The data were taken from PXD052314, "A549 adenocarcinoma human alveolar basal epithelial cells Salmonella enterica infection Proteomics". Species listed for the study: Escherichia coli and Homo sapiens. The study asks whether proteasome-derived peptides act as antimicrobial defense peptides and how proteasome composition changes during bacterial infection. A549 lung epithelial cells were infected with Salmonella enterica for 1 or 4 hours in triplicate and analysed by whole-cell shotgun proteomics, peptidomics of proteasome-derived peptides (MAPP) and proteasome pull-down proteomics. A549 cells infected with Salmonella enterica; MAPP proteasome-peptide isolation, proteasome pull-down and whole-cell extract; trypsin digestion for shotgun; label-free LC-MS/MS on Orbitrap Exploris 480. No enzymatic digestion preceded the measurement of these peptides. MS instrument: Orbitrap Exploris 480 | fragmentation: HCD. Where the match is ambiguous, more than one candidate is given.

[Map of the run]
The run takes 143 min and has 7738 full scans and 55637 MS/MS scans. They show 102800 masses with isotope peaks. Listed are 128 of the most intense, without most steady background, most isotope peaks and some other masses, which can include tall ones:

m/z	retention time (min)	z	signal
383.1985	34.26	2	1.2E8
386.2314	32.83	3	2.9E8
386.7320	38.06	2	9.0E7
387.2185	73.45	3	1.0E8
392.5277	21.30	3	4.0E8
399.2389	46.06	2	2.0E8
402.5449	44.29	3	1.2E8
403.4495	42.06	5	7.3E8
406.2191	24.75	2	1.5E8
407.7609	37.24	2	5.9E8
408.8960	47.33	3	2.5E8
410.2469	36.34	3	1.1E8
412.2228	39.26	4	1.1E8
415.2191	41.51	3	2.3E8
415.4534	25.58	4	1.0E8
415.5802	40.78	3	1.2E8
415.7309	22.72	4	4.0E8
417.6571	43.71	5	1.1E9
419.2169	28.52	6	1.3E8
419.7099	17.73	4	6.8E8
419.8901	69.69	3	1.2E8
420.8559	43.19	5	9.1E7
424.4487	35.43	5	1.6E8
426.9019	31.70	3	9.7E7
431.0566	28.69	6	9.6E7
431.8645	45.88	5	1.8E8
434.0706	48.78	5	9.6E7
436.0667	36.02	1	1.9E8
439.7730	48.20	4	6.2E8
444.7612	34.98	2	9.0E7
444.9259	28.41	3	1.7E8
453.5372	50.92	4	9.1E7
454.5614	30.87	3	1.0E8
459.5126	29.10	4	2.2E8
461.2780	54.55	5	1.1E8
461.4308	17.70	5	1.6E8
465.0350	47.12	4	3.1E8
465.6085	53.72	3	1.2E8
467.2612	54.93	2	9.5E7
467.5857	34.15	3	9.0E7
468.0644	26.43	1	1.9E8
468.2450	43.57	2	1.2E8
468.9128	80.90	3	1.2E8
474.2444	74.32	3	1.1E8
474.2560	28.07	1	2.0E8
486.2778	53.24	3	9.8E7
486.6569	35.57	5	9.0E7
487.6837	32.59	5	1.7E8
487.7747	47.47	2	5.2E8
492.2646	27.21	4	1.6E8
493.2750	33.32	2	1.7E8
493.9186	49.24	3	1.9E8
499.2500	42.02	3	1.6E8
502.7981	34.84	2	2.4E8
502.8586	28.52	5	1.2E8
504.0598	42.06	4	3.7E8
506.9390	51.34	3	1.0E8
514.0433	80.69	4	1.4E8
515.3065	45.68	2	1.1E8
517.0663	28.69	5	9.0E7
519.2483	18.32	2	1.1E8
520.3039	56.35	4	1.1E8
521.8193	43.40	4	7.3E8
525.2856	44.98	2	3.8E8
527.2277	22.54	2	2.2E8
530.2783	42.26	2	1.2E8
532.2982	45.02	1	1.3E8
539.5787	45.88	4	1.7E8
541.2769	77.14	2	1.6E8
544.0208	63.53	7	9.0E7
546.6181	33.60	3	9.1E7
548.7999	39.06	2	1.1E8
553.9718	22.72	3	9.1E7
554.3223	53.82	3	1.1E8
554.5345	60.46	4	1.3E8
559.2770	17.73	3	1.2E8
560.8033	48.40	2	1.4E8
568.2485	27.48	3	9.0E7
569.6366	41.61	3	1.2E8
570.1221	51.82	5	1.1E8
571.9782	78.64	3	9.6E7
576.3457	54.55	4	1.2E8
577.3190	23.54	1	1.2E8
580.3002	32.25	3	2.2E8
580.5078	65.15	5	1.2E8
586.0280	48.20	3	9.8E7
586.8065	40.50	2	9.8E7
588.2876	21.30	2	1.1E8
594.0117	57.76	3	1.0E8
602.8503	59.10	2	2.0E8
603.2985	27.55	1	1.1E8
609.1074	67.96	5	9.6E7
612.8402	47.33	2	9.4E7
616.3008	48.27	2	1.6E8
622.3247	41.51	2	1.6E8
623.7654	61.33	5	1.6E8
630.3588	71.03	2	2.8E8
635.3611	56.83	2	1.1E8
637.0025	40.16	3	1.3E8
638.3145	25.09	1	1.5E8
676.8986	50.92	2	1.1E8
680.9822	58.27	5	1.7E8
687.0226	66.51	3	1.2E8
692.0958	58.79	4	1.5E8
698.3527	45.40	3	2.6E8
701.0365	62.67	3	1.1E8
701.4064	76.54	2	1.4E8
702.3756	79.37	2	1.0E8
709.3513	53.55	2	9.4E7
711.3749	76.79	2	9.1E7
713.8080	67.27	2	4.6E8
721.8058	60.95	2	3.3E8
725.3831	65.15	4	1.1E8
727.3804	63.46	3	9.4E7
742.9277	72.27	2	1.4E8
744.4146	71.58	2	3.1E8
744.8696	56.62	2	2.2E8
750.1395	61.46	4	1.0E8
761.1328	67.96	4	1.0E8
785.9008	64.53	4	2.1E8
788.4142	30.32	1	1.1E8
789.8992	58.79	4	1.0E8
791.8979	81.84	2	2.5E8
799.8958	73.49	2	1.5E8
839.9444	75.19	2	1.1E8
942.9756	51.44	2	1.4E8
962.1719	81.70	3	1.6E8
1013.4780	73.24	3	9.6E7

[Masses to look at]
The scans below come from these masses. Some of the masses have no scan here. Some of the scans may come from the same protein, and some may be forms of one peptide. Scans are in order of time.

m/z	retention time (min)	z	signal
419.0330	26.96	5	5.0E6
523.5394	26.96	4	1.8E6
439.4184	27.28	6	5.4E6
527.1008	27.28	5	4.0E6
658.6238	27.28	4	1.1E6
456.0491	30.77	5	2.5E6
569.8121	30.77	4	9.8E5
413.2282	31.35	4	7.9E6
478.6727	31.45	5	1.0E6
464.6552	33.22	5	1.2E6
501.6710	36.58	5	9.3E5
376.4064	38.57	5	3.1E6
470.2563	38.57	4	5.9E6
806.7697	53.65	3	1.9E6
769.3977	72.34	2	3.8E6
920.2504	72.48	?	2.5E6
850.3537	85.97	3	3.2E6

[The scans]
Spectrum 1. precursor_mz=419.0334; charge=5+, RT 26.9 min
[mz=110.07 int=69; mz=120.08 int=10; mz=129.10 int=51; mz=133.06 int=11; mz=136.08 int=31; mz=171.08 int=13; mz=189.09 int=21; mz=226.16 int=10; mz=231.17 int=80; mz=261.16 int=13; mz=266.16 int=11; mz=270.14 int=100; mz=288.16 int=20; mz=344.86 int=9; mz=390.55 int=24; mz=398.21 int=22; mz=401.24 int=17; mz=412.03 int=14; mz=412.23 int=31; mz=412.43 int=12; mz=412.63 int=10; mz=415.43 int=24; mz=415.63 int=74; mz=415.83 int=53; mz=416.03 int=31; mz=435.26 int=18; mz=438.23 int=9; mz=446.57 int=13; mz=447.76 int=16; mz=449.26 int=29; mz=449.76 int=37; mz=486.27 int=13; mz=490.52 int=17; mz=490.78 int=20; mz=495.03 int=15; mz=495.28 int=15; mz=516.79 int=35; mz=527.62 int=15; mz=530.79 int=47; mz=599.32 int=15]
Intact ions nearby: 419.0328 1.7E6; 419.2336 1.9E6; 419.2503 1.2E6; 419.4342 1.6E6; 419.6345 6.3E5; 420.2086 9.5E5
Proposed peptide: RERIVGWYHTGPKLHKN
Assignment confidence: very likely, 90%
Matched peaks: {"133.06": "y1", "261.16": "y2", "398.21": "y3", "447.76": "y8^2+", "449.26": "b7^2+", "530.79": "b8^2+", "599.32": "b9^2+", "527.62": "b13^3+", "415.43": "precursor-H2O^5+", "415.63": "precursor-NH3^5+", "110.07": "H immonium", "136.08": "Y immonium", "415.83": "precursor-NH3^5+ isotope", "416.03": "precursor-NH3^5+ 2nd isotope"}

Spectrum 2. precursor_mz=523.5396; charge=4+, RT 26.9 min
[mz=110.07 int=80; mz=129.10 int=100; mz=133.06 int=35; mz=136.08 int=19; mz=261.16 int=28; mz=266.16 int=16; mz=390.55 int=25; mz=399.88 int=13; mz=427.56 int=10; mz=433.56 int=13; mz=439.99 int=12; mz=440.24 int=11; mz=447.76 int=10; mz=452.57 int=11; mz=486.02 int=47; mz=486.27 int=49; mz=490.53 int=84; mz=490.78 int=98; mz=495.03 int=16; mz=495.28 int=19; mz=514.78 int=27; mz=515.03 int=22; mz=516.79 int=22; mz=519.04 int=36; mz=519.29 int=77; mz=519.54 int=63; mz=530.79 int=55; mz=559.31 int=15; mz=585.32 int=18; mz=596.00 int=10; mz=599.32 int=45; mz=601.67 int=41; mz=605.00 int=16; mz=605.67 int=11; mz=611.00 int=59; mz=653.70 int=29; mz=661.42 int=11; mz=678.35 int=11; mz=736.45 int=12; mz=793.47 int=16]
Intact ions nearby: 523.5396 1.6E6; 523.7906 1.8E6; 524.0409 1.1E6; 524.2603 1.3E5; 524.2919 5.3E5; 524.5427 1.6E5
Same neutral mass as scan 1, at another charge and at about the same time. The peaks in common include that scan's b8^2+, b9^2+, y1, y2 and y8^2+.
Proposed peptide: RERIVGWYHTGPKLHKN
Assignment confidence: very likely, 90%
Matched peaks: {"133.06": "y1", "261.16": "y2", "736.45": "y6", "793.47": "y7", "447.76": "y8^2+", "530.79": "b8^2+", "599.32": "b9^2+", "399.88": "b9^3+", "433.56": "b10^3+", "678.35": "b11^2+", "452.57": "b11^3+", "611.00": "b15^3+", "653.70": "b16^3+", "519.04": "precursor-H2O^4+", "519.29": "precursor-NH3^4+", "266.16": "HK internal", "110.07": "H immonium", "136.08": "Y immonium", "519.54": "precursor-NH3^4+ isotope"}

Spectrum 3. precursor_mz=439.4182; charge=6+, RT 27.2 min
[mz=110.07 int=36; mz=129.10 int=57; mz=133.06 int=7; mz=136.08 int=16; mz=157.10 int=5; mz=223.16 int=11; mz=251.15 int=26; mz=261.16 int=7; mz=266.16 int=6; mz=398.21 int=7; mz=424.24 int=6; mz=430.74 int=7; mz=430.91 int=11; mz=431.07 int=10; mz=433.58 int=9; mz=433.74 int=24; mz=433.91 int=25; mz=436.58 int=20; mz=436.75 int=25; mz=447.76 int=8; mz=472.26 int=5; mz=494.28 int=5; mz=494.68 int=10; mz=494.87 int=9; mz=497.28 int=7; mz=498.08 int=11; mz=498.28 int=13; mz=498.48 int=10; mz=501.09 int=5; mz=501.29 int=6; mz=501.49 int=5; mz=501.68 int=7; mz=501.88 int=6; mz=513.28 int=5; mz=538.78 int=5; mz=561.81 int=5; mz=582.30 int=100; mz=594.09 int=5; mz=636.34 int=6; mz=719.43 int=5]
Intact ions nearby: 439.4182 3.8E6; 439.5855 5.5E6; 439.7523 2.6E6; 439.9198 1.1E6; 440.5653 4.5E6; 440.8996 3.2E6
Compared with scan 1, this peptide measures about 540.33 Da heavier. Shared peaks include that scan's y1, y2, y3 and y8^2+. Moved by the same mass, divided by the ion's charge: that scan's b7^2+ to 719.43 (b12^2+ here).
Proposed peptide: KKVNARERIVGWYHTGPKLHKN
Assignment confidence: very likely, 90%
Matched peaks: {"133.06": "y1", "261.16": "y2", "398.21": "y3", "447.76": "y8^2+", "129.10": "b2^2+", "719.43": "b12^2+", "494.28": "y4-NH3", "436.58": "precursor-NH3^6+", "110.07": "H immonium", "136.08": "Y immonium", "436.75": "precursor-NH3^6+ isotope"}

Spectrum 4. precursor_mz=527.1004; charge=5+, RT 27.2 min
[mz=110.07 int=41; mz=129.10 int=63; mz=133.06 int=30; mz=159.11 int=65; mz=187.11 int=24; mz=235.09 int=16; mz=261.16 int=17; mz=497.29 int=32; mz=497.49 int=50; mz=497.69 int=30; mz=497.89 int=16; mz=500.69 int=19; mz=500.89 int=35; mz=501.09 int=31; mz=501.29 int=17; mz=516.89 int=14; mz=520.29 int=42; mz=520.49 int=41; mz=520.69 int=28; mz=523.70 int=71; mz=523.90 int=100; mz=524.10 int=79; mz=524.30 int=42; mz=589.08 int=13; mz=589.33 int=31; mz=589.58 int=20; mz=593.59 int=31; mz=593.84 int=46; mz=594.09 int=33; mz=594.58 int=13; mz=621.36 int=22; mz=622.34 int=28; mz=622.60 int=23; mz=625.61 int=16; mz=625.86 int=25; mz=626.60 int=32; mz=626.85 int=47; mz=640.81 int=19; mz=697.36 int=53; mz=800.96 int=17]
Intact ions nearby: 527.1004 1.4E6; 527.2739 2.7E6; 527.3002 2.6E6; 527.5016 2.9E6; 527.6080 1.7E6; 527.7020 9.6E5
Same neutral mass as scan 3, in a different charge state and at about the same time. The peaks in common include scan 3's b2^2+, y1 and y2.
Proposed peptide: KKVNARERIVGWYHTGPKLHKN
Assignment confidence: toss-up, 60%
Matched peaks: {"133.06": "y1", "261.16": "y2", "129.10": "b2^2+", "800.96": "b13^2+", "523.70": "precursor-NH3^5+", "110.07": "H immonium", "523.90": "precursor-NH3^5+ isotope", "524.10": "precursor-NH3^5+ 2nd isotope", "524.30": "precursor-NH3^5+ 3rd isotope"}

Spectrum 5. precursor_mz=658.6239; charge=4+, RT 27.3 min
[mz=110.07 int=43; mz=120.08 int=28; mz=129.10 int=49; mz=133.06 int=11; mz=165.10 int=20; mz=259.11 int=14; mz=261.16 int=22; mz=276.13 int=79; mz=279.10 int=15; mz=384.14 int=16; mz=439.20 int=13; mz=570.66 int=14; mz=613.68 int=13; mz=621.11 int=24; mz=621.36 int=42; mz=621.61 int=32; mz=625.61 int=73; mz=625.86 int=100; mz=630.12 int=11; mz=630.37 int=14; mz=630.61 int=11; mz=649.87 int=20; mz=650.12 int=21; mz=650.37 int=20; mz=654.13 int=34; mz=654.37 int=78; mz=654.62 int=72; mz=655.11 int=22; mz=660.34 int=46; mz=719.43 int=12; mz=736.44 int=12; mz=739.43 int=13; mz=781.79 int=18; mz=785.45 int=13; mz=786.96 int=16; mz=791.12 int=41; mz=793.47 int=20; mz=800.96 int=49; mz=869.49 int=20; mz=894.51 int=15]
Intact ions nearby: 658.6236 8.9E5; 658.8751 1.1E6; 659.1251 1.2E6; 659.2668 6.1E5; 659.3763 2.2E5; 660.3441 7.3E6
Same neutral mass as scan 3, at another charge and at about the same time. Shared peaks include scan 3's b2^2+, b12^2+, y1 and y2.
Proposed peptide: KKVNARERIVGWYHTGPKLHKN
Assignment confidence: very likely, 90%
Matched peaks: {"133.06": "y1", "261.16": "y2", "736.44": "y6", "793.47": "y7", "894.51": "y8", "129.10": "b2^2+", "719.43": "b12^2+", "800.96": "b13^2+", "869.49": "b14^2+", "613.68": "b15^3+", "791.12": "b20^3+", "654.13": "precursor-H2O^4+", "654.37": "precursor-NH3^4+", "110.07": "H immonium", "654.62": "precursor-NH3^4+ isotope"}

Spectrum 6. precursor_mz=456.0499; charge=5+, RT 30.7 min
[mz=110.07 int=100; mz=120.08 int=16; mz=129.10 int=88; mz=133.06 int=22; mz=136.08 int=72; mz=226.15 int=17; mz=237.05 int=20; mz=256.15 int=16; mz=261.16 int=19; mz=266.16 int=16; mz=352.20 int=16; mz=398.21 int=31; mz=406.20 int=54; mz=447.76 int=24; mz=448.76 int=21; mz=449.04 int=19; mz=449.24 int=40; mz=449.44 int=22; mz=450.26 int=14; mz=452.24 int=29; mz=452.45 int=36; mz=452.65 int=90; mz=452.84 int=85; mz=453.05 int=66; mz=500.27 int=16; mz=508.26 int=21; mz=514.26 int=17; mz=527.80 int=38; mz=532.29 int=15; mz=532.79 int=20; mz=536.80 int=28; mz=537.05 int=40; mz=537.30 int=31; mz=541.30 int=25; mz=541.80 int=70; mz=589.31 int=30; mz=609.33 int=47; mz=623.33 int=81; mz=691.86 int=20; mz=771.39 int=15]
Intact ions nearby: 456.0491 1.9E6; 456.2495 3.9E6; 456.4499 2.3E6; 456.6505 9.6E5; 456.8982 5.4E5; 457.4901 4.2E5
Relative to scan 1, the neutral mass is about 185.08 Da heavier. Shared peaks include that scan's y1, y2, y3 and y8^2+. Shifted by that mass, divided by the ion's charge: that scan's b7^2+ to 541.80 (b9^2+ here), b8^2+ to 623.33 (b10^2+ here), b9^2+ to 691.86 (b11^2+ here), b13^3+ to 589.31 (b15^3+ here).
Proposed peptide: NARERIVGWYHTGPKLHKN
Assignment confidence: near certain, 99%
Matched peaks: {"133.06": "y1", "261.16": "y2", "398.21": "y3", "256.15": "y4^2+", "447.76": "y8^2+", "448.76": "b8^2+", "541.80": "b9^2+", "623.33": "b10^2+", "691.86": "b11^2+", "514.26": "b13^3+", "589.31": "b15^3+", "532.79": "b9-H2O^2+", "452.45": "precursor-H2O^5+", "452.65": "precursor-NH3^5+", "226.15": "PK internal", "266.16": "HK internal", "110.07": "H immonium", "136.08": "Y immonium", "452.84": "precursor-NH3^5+ isotope", "453.05": "precursor-NH3^5+ 2nd isotope"}

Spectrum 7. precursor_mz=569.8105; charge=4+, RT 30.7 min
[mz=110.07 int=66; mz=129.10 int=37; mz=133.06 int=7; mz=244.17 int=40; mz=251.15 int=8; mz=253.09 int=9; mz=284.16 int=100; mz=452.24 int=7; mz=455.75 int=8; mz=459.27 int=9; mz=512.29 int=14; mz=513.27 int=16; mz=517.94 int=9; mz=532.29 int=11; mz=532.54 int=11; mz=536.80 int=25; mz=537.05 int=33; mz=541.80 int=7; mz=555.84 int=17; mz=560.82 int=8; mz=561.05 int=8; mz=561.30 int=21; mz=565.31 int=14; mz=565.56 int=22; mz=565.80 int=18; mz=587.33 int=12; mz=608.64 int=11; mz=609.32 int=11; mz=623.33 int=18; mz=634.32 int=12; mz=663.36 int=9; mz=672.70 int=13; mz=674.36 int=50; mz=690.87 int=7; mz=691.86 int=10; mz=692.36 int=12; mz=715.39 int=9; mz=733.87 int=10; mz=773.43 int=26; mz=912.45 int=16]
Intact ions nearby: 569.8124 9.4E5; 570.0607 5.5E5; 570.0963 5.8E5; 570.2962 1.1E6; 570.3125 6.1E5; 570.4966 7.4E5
The same neutral mass as scan 6, in a different charge state and at about the same time. The peaks in common include scan 6's b9^2+, b10^2+, b11^2+ and y1.
Proposed peptide: NARERIVGWYHTGPKLHKN
Assignment confidence: very likely, 90%
Matched peaks: {"133.06": "y1", "690.87": "y11^2+", "541.80": "b9^2+", "623.33": "b10^2+", "691.86": "b11^2+", "672.70": "b17^3+", "715.39": "b18^3+", "609.32": "b5-H2O", "733.87": "b12-NH3^2+", "565.31": "precursor-H2O^4+", "565.56": "precursor-NH3^4+", "110.07": "H immonium", "565.80": "precursor-NH3^4+ isotope", "692.36": "b11^2+ isotope"}
Probably mixed in: DHLRKEEQKSTNIEDLHVSQAVNR (5+), giving b2 253.09, y4 459.27, y5 587.33, y6 674.36, y7 773.43

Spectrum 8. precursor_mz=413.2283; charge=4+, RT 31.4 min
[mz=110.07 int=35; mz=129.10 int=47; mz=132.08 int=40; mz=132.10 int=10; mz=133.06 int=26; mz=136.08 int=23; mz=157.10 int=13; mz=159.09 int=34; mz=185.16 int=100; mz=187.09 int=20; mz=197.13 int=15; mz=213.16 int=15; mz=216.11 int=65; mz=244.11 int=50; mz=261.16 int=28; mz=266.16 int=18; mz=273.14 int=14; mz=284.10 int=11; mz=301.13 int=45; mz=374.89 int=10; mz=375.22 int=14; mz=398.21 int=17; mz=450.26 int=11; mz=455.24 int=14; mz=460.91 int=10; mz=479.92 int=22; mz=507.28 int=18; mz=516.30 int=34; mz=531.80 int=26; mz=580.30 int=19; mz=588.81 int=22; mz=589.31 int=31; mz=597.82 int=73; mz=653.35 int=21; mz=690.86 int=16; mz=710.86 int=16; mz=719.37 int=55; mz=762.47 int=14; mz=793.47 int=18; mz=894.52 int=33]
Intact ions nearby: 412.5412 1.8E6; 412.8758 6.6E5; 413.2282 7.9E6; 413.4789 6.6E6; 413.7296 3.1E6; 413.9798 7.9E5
Relative to scan 2, this peptide measures about 441.25 Da lighter. Recurring here: that scan's y1, y2 and y7.
Proposed peptide: IVGWYHTGPKLHKN
Assignment confidence: near certain, 99%
Matched peaks: {"133.06": "y1", "261.16": "y2", "398.21": "y3", "793.47": "y7", "894.52": "y8", "516.30": "y9^2+", "597.82": "y10^2+", "690.86": "y11^2+", "460.91": "y11^3+", "719.37": "y12^2+", "479.92": "y12^3+", "213.16": "b2", "507.28": "y9-H2O^2+", "588.81": "y10-H2O^2+", "589.31": "y10-NH3^2+", "710.86": "y12-NH3^2+", "185.16": "a2", "129.10": "VG-CO internal", "157.10": "VG internal", "216.11": "GW-CO internal", "244.11": "GW internal", "266.16": "HK internal", "273.14": "YH-CO internal", "301.13": "YH internal", "110.07": "H immonium", "136.08": "Y immonium", "159.09": "W immonium"}

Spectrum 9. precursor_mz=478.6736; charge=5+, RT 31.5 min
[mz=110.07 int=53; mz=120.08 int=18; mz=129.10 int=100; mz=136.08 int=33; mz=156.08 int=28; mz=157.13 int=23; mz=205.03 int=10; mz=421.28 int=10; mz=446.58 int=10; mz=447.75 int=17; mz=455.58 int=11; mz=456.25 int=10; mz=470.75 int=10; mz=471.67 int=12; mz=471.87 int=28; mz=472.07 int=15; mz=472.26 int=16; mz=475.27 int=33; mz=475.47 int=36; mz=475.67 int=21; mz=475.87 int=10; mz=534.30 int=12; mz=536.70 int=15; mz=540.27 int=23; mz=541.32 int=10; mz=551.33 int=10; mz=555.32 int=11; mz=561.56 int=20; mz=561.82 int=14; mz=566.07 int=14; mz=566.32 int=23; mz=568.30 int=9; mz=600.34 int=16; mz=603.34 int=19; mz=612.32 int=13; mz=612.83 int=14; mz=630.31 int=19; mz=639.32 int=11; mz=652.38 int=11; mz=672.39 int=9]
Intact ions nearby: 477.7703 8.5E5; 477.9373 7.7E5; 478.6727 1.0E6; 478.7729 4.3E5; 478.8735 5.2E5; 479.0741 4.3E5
Against scan 5, the neutral mass is about 242.13 Da lighter. Recurring here: that scan's b2^2+. Shifted by that mass: scan 5's y7 to 551.33 (y5 here), y8 to 652.38 (y6 here).
Proposed peptide: KKVNARERIVGWYHTGPKLH
Assignment confidence: toss-up, 60%
Matched peaks: {"156.08": "y1", "551.33": "y5", "652.38": "y6", "129.10": "b2^2+", "534.30": "y5-NH3", "639.32": "y11-NH3^2+", "475.27": "precursor-NH3^5+", "110.07": "H immonium", "136.08": "Y immonium", "475.47": "precursor-NH3^5+ isotope", "475.67": "precursor-NH3^5+ 2nd isotope", "475.87": "precursor-NH3^5+ 3rd isotope"}

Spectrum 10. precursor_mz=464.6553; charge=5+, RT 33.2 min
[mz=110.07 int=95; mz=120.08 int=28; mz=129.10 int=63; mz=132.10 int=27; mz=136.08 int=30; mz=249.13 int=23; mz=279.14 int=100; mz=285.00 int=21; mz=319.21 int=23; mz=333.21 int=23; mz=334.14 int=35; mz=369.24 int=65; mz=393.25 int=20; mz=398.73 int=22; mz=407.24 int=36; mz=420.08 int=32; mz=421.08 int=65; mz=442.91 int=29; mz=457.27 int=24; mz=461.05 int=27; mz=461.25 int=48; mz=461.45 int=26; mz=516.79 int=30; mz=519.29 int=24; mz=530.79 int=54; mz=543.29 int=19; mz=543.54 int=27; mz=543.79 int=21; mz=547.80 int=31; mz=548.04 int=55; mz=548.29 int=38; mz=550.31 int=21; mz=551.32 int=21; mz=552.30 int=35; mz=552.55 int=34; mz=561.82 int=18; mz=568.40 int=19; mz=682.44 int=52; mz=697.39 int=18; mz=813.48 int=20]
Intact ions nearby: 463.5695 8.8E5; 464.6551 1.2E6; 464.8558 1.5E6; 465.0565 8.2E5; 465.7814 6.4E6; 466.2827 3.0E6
Proposed peptide: RERIVGWYHTGPKLHKNDI
Assignment confidence: toss-up, 60%
Matched peaks: {"132.10": "y1", "561.82": "y10^2+", "530.79": "b8^2+", "461.05": "precursor-H2O^5+", "461.25": "precursor-NH3^5+", "110.07": "H immonium", "136.08": "Y immonium", "461.45": "precursor-NH3^5+ isotope"}

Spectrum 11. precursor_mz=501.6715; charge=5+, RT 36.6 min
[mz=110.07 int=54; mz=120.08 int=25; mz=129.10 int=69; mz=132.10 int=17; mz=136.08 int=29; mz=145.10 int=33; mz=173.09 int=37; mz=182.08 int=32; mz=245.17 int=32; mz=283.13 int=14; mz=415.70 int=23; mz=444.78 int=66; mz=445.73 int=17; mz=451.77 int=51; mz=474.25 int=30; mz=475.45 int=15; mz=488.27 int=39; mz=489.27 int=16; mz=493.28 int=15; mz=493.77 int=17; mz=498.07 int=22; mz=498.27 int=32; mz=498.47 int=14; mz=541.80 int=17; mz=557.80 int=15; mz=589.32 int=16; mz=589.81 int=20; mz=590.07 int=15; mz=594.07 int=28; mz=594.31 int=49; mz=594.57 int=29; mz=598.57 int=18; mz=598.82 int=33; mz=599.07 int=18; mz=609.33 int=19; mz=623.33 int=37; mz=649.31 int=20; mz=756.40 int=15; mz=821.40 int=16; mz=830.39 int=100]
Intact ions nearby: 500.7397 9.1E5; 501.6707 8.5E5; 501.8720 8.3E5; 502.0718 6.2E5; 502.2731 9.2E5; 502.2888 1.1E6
Compared with scan 6, this peptide measures about 228.11 Da heavier. The peaks in common include scan 6's b9^2+, b10^2+ and b15^3+. Moved by the same mass: scan 6's y2 to 489.27 (y4 here).
Proposed peptide: NARERIVGWYHTGPKLHKNDI
Assignment confidence: very likely, 90%
Matched peaks: {"132.10": "y1", "489.27": "y4", "541.80": "b9^2+", "623.33": "b10^2+", "589.32": "b15^3+", "609.33": "b5-H2O", "498.07": "precursor-H2O^5+", "498.27": "precursor-NH3^5+", "110.07": "H immonium", "136.08": "Y immonium", "498.47": "precursor-NH3^5+ isotope"}

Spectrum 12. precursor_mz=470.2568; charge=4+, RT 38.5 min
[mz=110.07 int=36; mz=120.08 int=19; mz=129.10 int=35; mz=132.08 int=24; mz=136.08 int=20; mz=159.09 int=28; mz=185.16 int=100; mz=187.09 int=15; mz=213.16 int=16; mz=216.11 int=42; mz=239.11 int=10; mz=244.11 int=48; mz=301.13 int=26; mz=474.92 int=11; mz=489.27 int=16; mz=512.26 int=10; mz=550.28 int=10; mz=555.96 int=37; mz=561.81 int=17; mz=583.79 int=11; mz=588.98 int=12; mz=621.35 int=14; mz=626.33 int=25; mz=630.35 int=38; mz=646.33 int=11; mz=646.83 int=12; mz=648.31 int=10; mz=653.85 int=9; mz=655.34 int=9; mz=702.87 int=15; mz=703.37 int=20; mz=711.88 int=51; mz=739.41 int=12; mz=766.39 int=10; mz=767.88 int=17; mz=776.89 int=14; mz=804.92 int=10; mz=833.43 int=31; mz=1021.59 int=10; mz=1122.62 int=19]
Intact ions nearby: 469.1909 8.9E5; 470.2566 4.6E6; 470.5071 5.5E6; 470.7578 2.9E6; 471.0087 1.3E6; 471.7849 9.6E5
Against scan 8, the neutral mass is about 228.11 Da heavier. Shared peaks include scan 8's b2. Moved by the same mass, divided by the ion's charge: that scan's y2 to 489.27 (y4 here), y3 to 626.33 (y5 here), y7 to 1021.59 (y9 here), y8 to 1122.62 (y10 here), y9^2+ to 630.35 (y11^2+ here).
Proposed peptide: IVGWYHTGPKLHKNDI
Assignment confidence: near certain, 99%
Matched peaks: {"489.27": "y4", "626.33": "y5", "739.41": "y6", "1021.59": "y9", "1122.62": "y10", "561.81": "y10^2+", "630.35": "y11^2+", "711.88": "y12^2+", "474.92": "y12^3+", "804.92": "y13^2+", "833.43": "y14^2+", "555.96": "y14^3+", "588.98": "y15^3+", "213.16": "b2", "621.35": "y11-H2O^2+", "702.87": "y12-H2O^2+", "703.37": "y12-NH3^2+", "185.16": "a2", "216.11": "GW-CO internal", "239.11": "HT internal", "244.11": "GW internal", "301.13": "YH internal", "110.07": "H immonium", "136.08": "Y immonium", "159.09": "W immonium"}

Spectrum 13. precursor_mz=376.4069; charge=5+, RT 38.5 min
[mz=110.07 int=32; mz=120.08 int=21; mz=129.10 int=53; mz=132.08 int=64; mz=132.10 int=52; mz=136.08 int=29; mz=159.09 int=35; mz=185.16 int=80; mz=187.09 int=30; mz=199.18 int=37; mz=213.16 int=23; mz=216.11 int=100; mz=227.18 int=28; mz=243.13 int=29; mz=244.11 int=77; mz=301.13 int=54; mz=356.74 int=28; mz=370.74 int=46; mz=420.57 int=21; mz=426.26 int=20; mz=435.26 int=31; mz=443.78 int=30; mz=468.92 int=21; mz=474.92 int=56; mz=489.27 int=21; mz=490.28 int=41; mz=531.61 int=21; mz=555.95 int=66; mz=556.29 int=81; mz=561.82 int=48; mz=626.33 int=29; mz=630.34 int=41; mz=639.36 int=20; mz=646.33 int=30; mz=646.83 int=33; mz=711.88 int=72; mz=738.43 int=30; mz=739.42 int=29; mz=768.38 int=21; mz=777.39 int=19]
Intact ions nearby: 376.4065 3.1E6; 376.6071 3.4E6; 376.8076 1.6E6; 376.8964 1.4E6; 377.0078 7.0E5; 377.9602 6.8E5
The same neutral mass as scan 12, at another charge and at about the same time. Shared peaks include scan 12's y4, y5, y6, y10^2+, y11^2+, y12^2+, y12^3+ and y14^3+.
Proposed peptide: IVGWYHTGPKLHKNDI
Assignment confidence: near certain, 99%
Matched peaks: {"132.10": "y1", "489.27": "y4", "626.33": "y5", "739.42": "y6", "561.82": "y10^2+", "630.34": "y11^2+", "420.57": "y11^3+", "711.88": "y12^2+", "474.92": "y12^3+", "555.95": "y14^3+", "213.16": "b2", "185.16": "a2", "110.07": "H immonium", "136.08": "Y immonium", "159.09": "W immonium", "556.29": "y14^3+ isotope"}

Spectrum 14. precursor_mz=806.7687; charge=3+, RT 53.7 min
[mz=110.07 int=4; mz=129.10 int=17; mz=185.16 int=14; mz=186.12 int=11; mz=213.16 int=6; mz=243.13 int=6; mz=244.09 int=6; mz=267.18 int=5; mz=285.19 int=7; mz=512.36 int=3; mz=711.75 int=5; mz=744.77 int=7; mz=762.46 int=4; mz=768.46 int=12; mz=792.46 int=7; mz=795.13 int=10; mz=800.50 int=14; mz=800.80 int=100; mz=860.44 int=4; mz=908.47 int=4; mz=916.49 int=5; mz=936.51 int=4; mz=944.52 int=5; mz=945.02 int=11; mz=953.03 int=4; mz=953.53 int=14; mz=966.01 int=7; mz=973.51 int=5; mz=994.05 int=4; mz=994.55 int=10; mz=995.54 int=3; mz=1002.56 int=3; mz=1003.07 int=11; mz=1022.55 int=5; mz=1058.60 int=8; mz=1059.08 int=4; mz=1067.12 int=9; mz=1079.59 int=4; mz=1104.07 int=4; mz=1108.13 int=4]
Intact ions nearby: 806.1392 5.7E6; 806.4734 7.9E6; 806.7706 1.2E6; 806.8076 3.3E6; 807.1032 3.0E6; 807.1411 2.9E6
Proposed peptide: IVGWYHTGPKLHKNDIAINEL
Assignment confidence: toss-up, 60%
Matched peaks: {"213.16": "b2", "966.01": "b17^2+", "1022.55": "b18^2+", "1079.59": "b19^2+", "243.13": "y2-H2O", "973.51": "y17-NH3^2+", "185.16": "a2", "110.07": "H immonium"}

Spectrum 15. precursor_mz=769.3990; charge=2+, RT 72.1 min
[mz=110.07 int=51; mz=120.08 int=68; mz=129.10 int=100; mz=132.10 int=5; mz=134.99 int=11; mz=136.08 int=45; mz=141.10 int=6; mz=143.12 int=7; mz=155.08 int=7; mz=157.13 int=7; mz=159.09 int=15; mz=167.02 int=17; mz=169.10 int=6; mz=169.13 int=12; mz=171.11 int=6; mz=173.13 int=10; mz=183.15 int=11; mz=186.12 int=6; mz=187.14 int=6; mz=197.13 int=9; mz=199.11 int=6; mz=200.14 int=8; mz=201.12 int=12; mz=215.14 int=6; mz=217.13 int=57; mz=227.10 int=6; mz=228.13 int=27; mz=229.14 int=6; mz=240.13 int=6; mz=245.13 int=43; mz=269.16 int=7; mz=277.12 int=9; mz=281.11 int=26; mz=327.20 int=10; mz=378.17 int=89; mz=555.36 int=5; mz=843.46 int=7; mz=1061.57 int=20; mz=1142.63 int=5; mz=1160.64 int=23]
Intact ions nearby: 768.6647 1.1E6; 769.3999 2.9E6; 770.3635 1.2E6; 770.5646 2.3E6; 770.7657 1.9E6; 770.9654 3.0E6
Proposed peptide: KVLDVSNSFAVPFD
Assignment confidence: very likely, 90%
Matched peaks: {"281.11": "y2", "378.17": "y3", "843.46": "b8", "1061.57": "b10", "1160.64": "b11", "1142.63": "b11-H2O", "120.08": "F immonium"}

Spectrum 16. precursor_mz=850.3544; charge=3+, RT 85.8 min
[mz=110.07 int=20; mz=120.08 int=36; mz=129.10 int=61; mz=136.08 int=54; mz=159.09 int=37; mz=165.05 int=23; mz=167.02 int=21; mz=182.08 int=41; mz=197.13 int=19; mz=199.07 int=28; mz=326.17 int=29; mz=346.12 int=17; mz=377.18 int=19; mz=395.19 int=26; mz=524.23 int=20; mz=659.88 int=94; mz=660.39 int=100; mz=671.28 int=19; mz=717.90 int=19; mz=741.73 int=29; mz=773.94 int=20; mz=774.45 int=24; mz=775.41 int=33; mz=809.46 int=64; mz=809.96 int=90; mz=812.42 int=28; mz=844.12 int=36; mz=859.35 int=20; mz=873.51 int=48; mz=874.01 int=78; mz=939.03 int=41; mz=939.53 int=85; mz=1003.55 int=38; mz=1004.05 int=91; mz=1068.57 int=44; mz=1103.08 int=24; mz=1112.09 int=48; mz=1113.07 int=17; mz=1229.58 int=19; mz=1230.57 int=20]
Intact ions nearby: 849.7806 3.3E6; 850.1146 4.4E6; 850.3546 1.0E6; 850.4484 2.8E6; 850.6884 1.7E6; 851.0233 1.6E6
Proposed peptide: EDDKDDSVWFLDHDYLENMY
Assignment confidence: toss-up, 60%
Matched peaks: {"182.08": "y1", "859.35": "b14^2+", "110.07": "H immonium", "120.08": "F immonium", "136.08": "Y immonium", "159.09": "W immonium"}

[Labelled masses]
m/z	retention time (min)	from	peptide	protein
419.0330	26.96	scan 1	RERIVGWYHTGPKLHKN	PSMD7
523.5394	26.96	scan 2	RERIVGWYHTGPKLHKN	PSMD7
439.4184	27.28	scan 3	KKVNARERIVGWYHTGPKLHKN	PSMD7
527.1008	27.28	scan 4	KKVNARERIVGWYHTGPKLHKN (uncertain)	PSMD7, if the peptide is right
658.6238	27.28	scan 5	KKVNARERIVGWYHTGPKLHKN	PSMD7
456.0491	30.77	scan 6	NARERIVGWYHTGPKLHKN	PSMD7
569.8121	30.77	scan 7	NARERIVGWYHTGPKLHKN	PSMD7
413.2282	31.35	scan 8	IVGWYHTGPKLHKN	PSMD7
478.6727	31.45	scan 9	KKVNARERIVGWYHTGPKLH (uncertain)	PSMD7, if the peptide is right
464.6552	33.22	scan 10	RERIVGWYHTGPKLHKNDI (uncertain)	PSMD7, if the peptide is right
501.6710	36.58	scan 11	NARERIVGWYHTGPKLHKNDI	PSMD7
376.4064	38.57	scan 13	IVGWYHTGPKLHKNDI	PSMD7
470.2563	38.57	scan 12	IVGWYHTGPKLHKNDI	PSMD7
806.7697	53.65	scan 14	IVGWYHTGPKLHKNDIAINEL (uncertain)	PSMD7, if the peptide is right
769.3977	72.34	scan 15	KVLDVSNSFAVPFD	PSMD7
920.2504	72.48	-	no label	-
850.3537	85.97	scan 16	EDDKDDSVWFLDHDYLENMY (uncertain)	PSMD7, if the peptide is right

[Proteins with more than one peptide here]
- Scans 1, 2, 3, 5, 6, 7, 8, 11, 12, 13 and 15: 7 peptides of 26S proteasome non-ATPase regulatory subunit 7 (PSMD7, P51665). These scans cover residues 46-59 and 83-106 of its 324 residues. Scans 4, 9, 10, 14 and 16 may belong here too.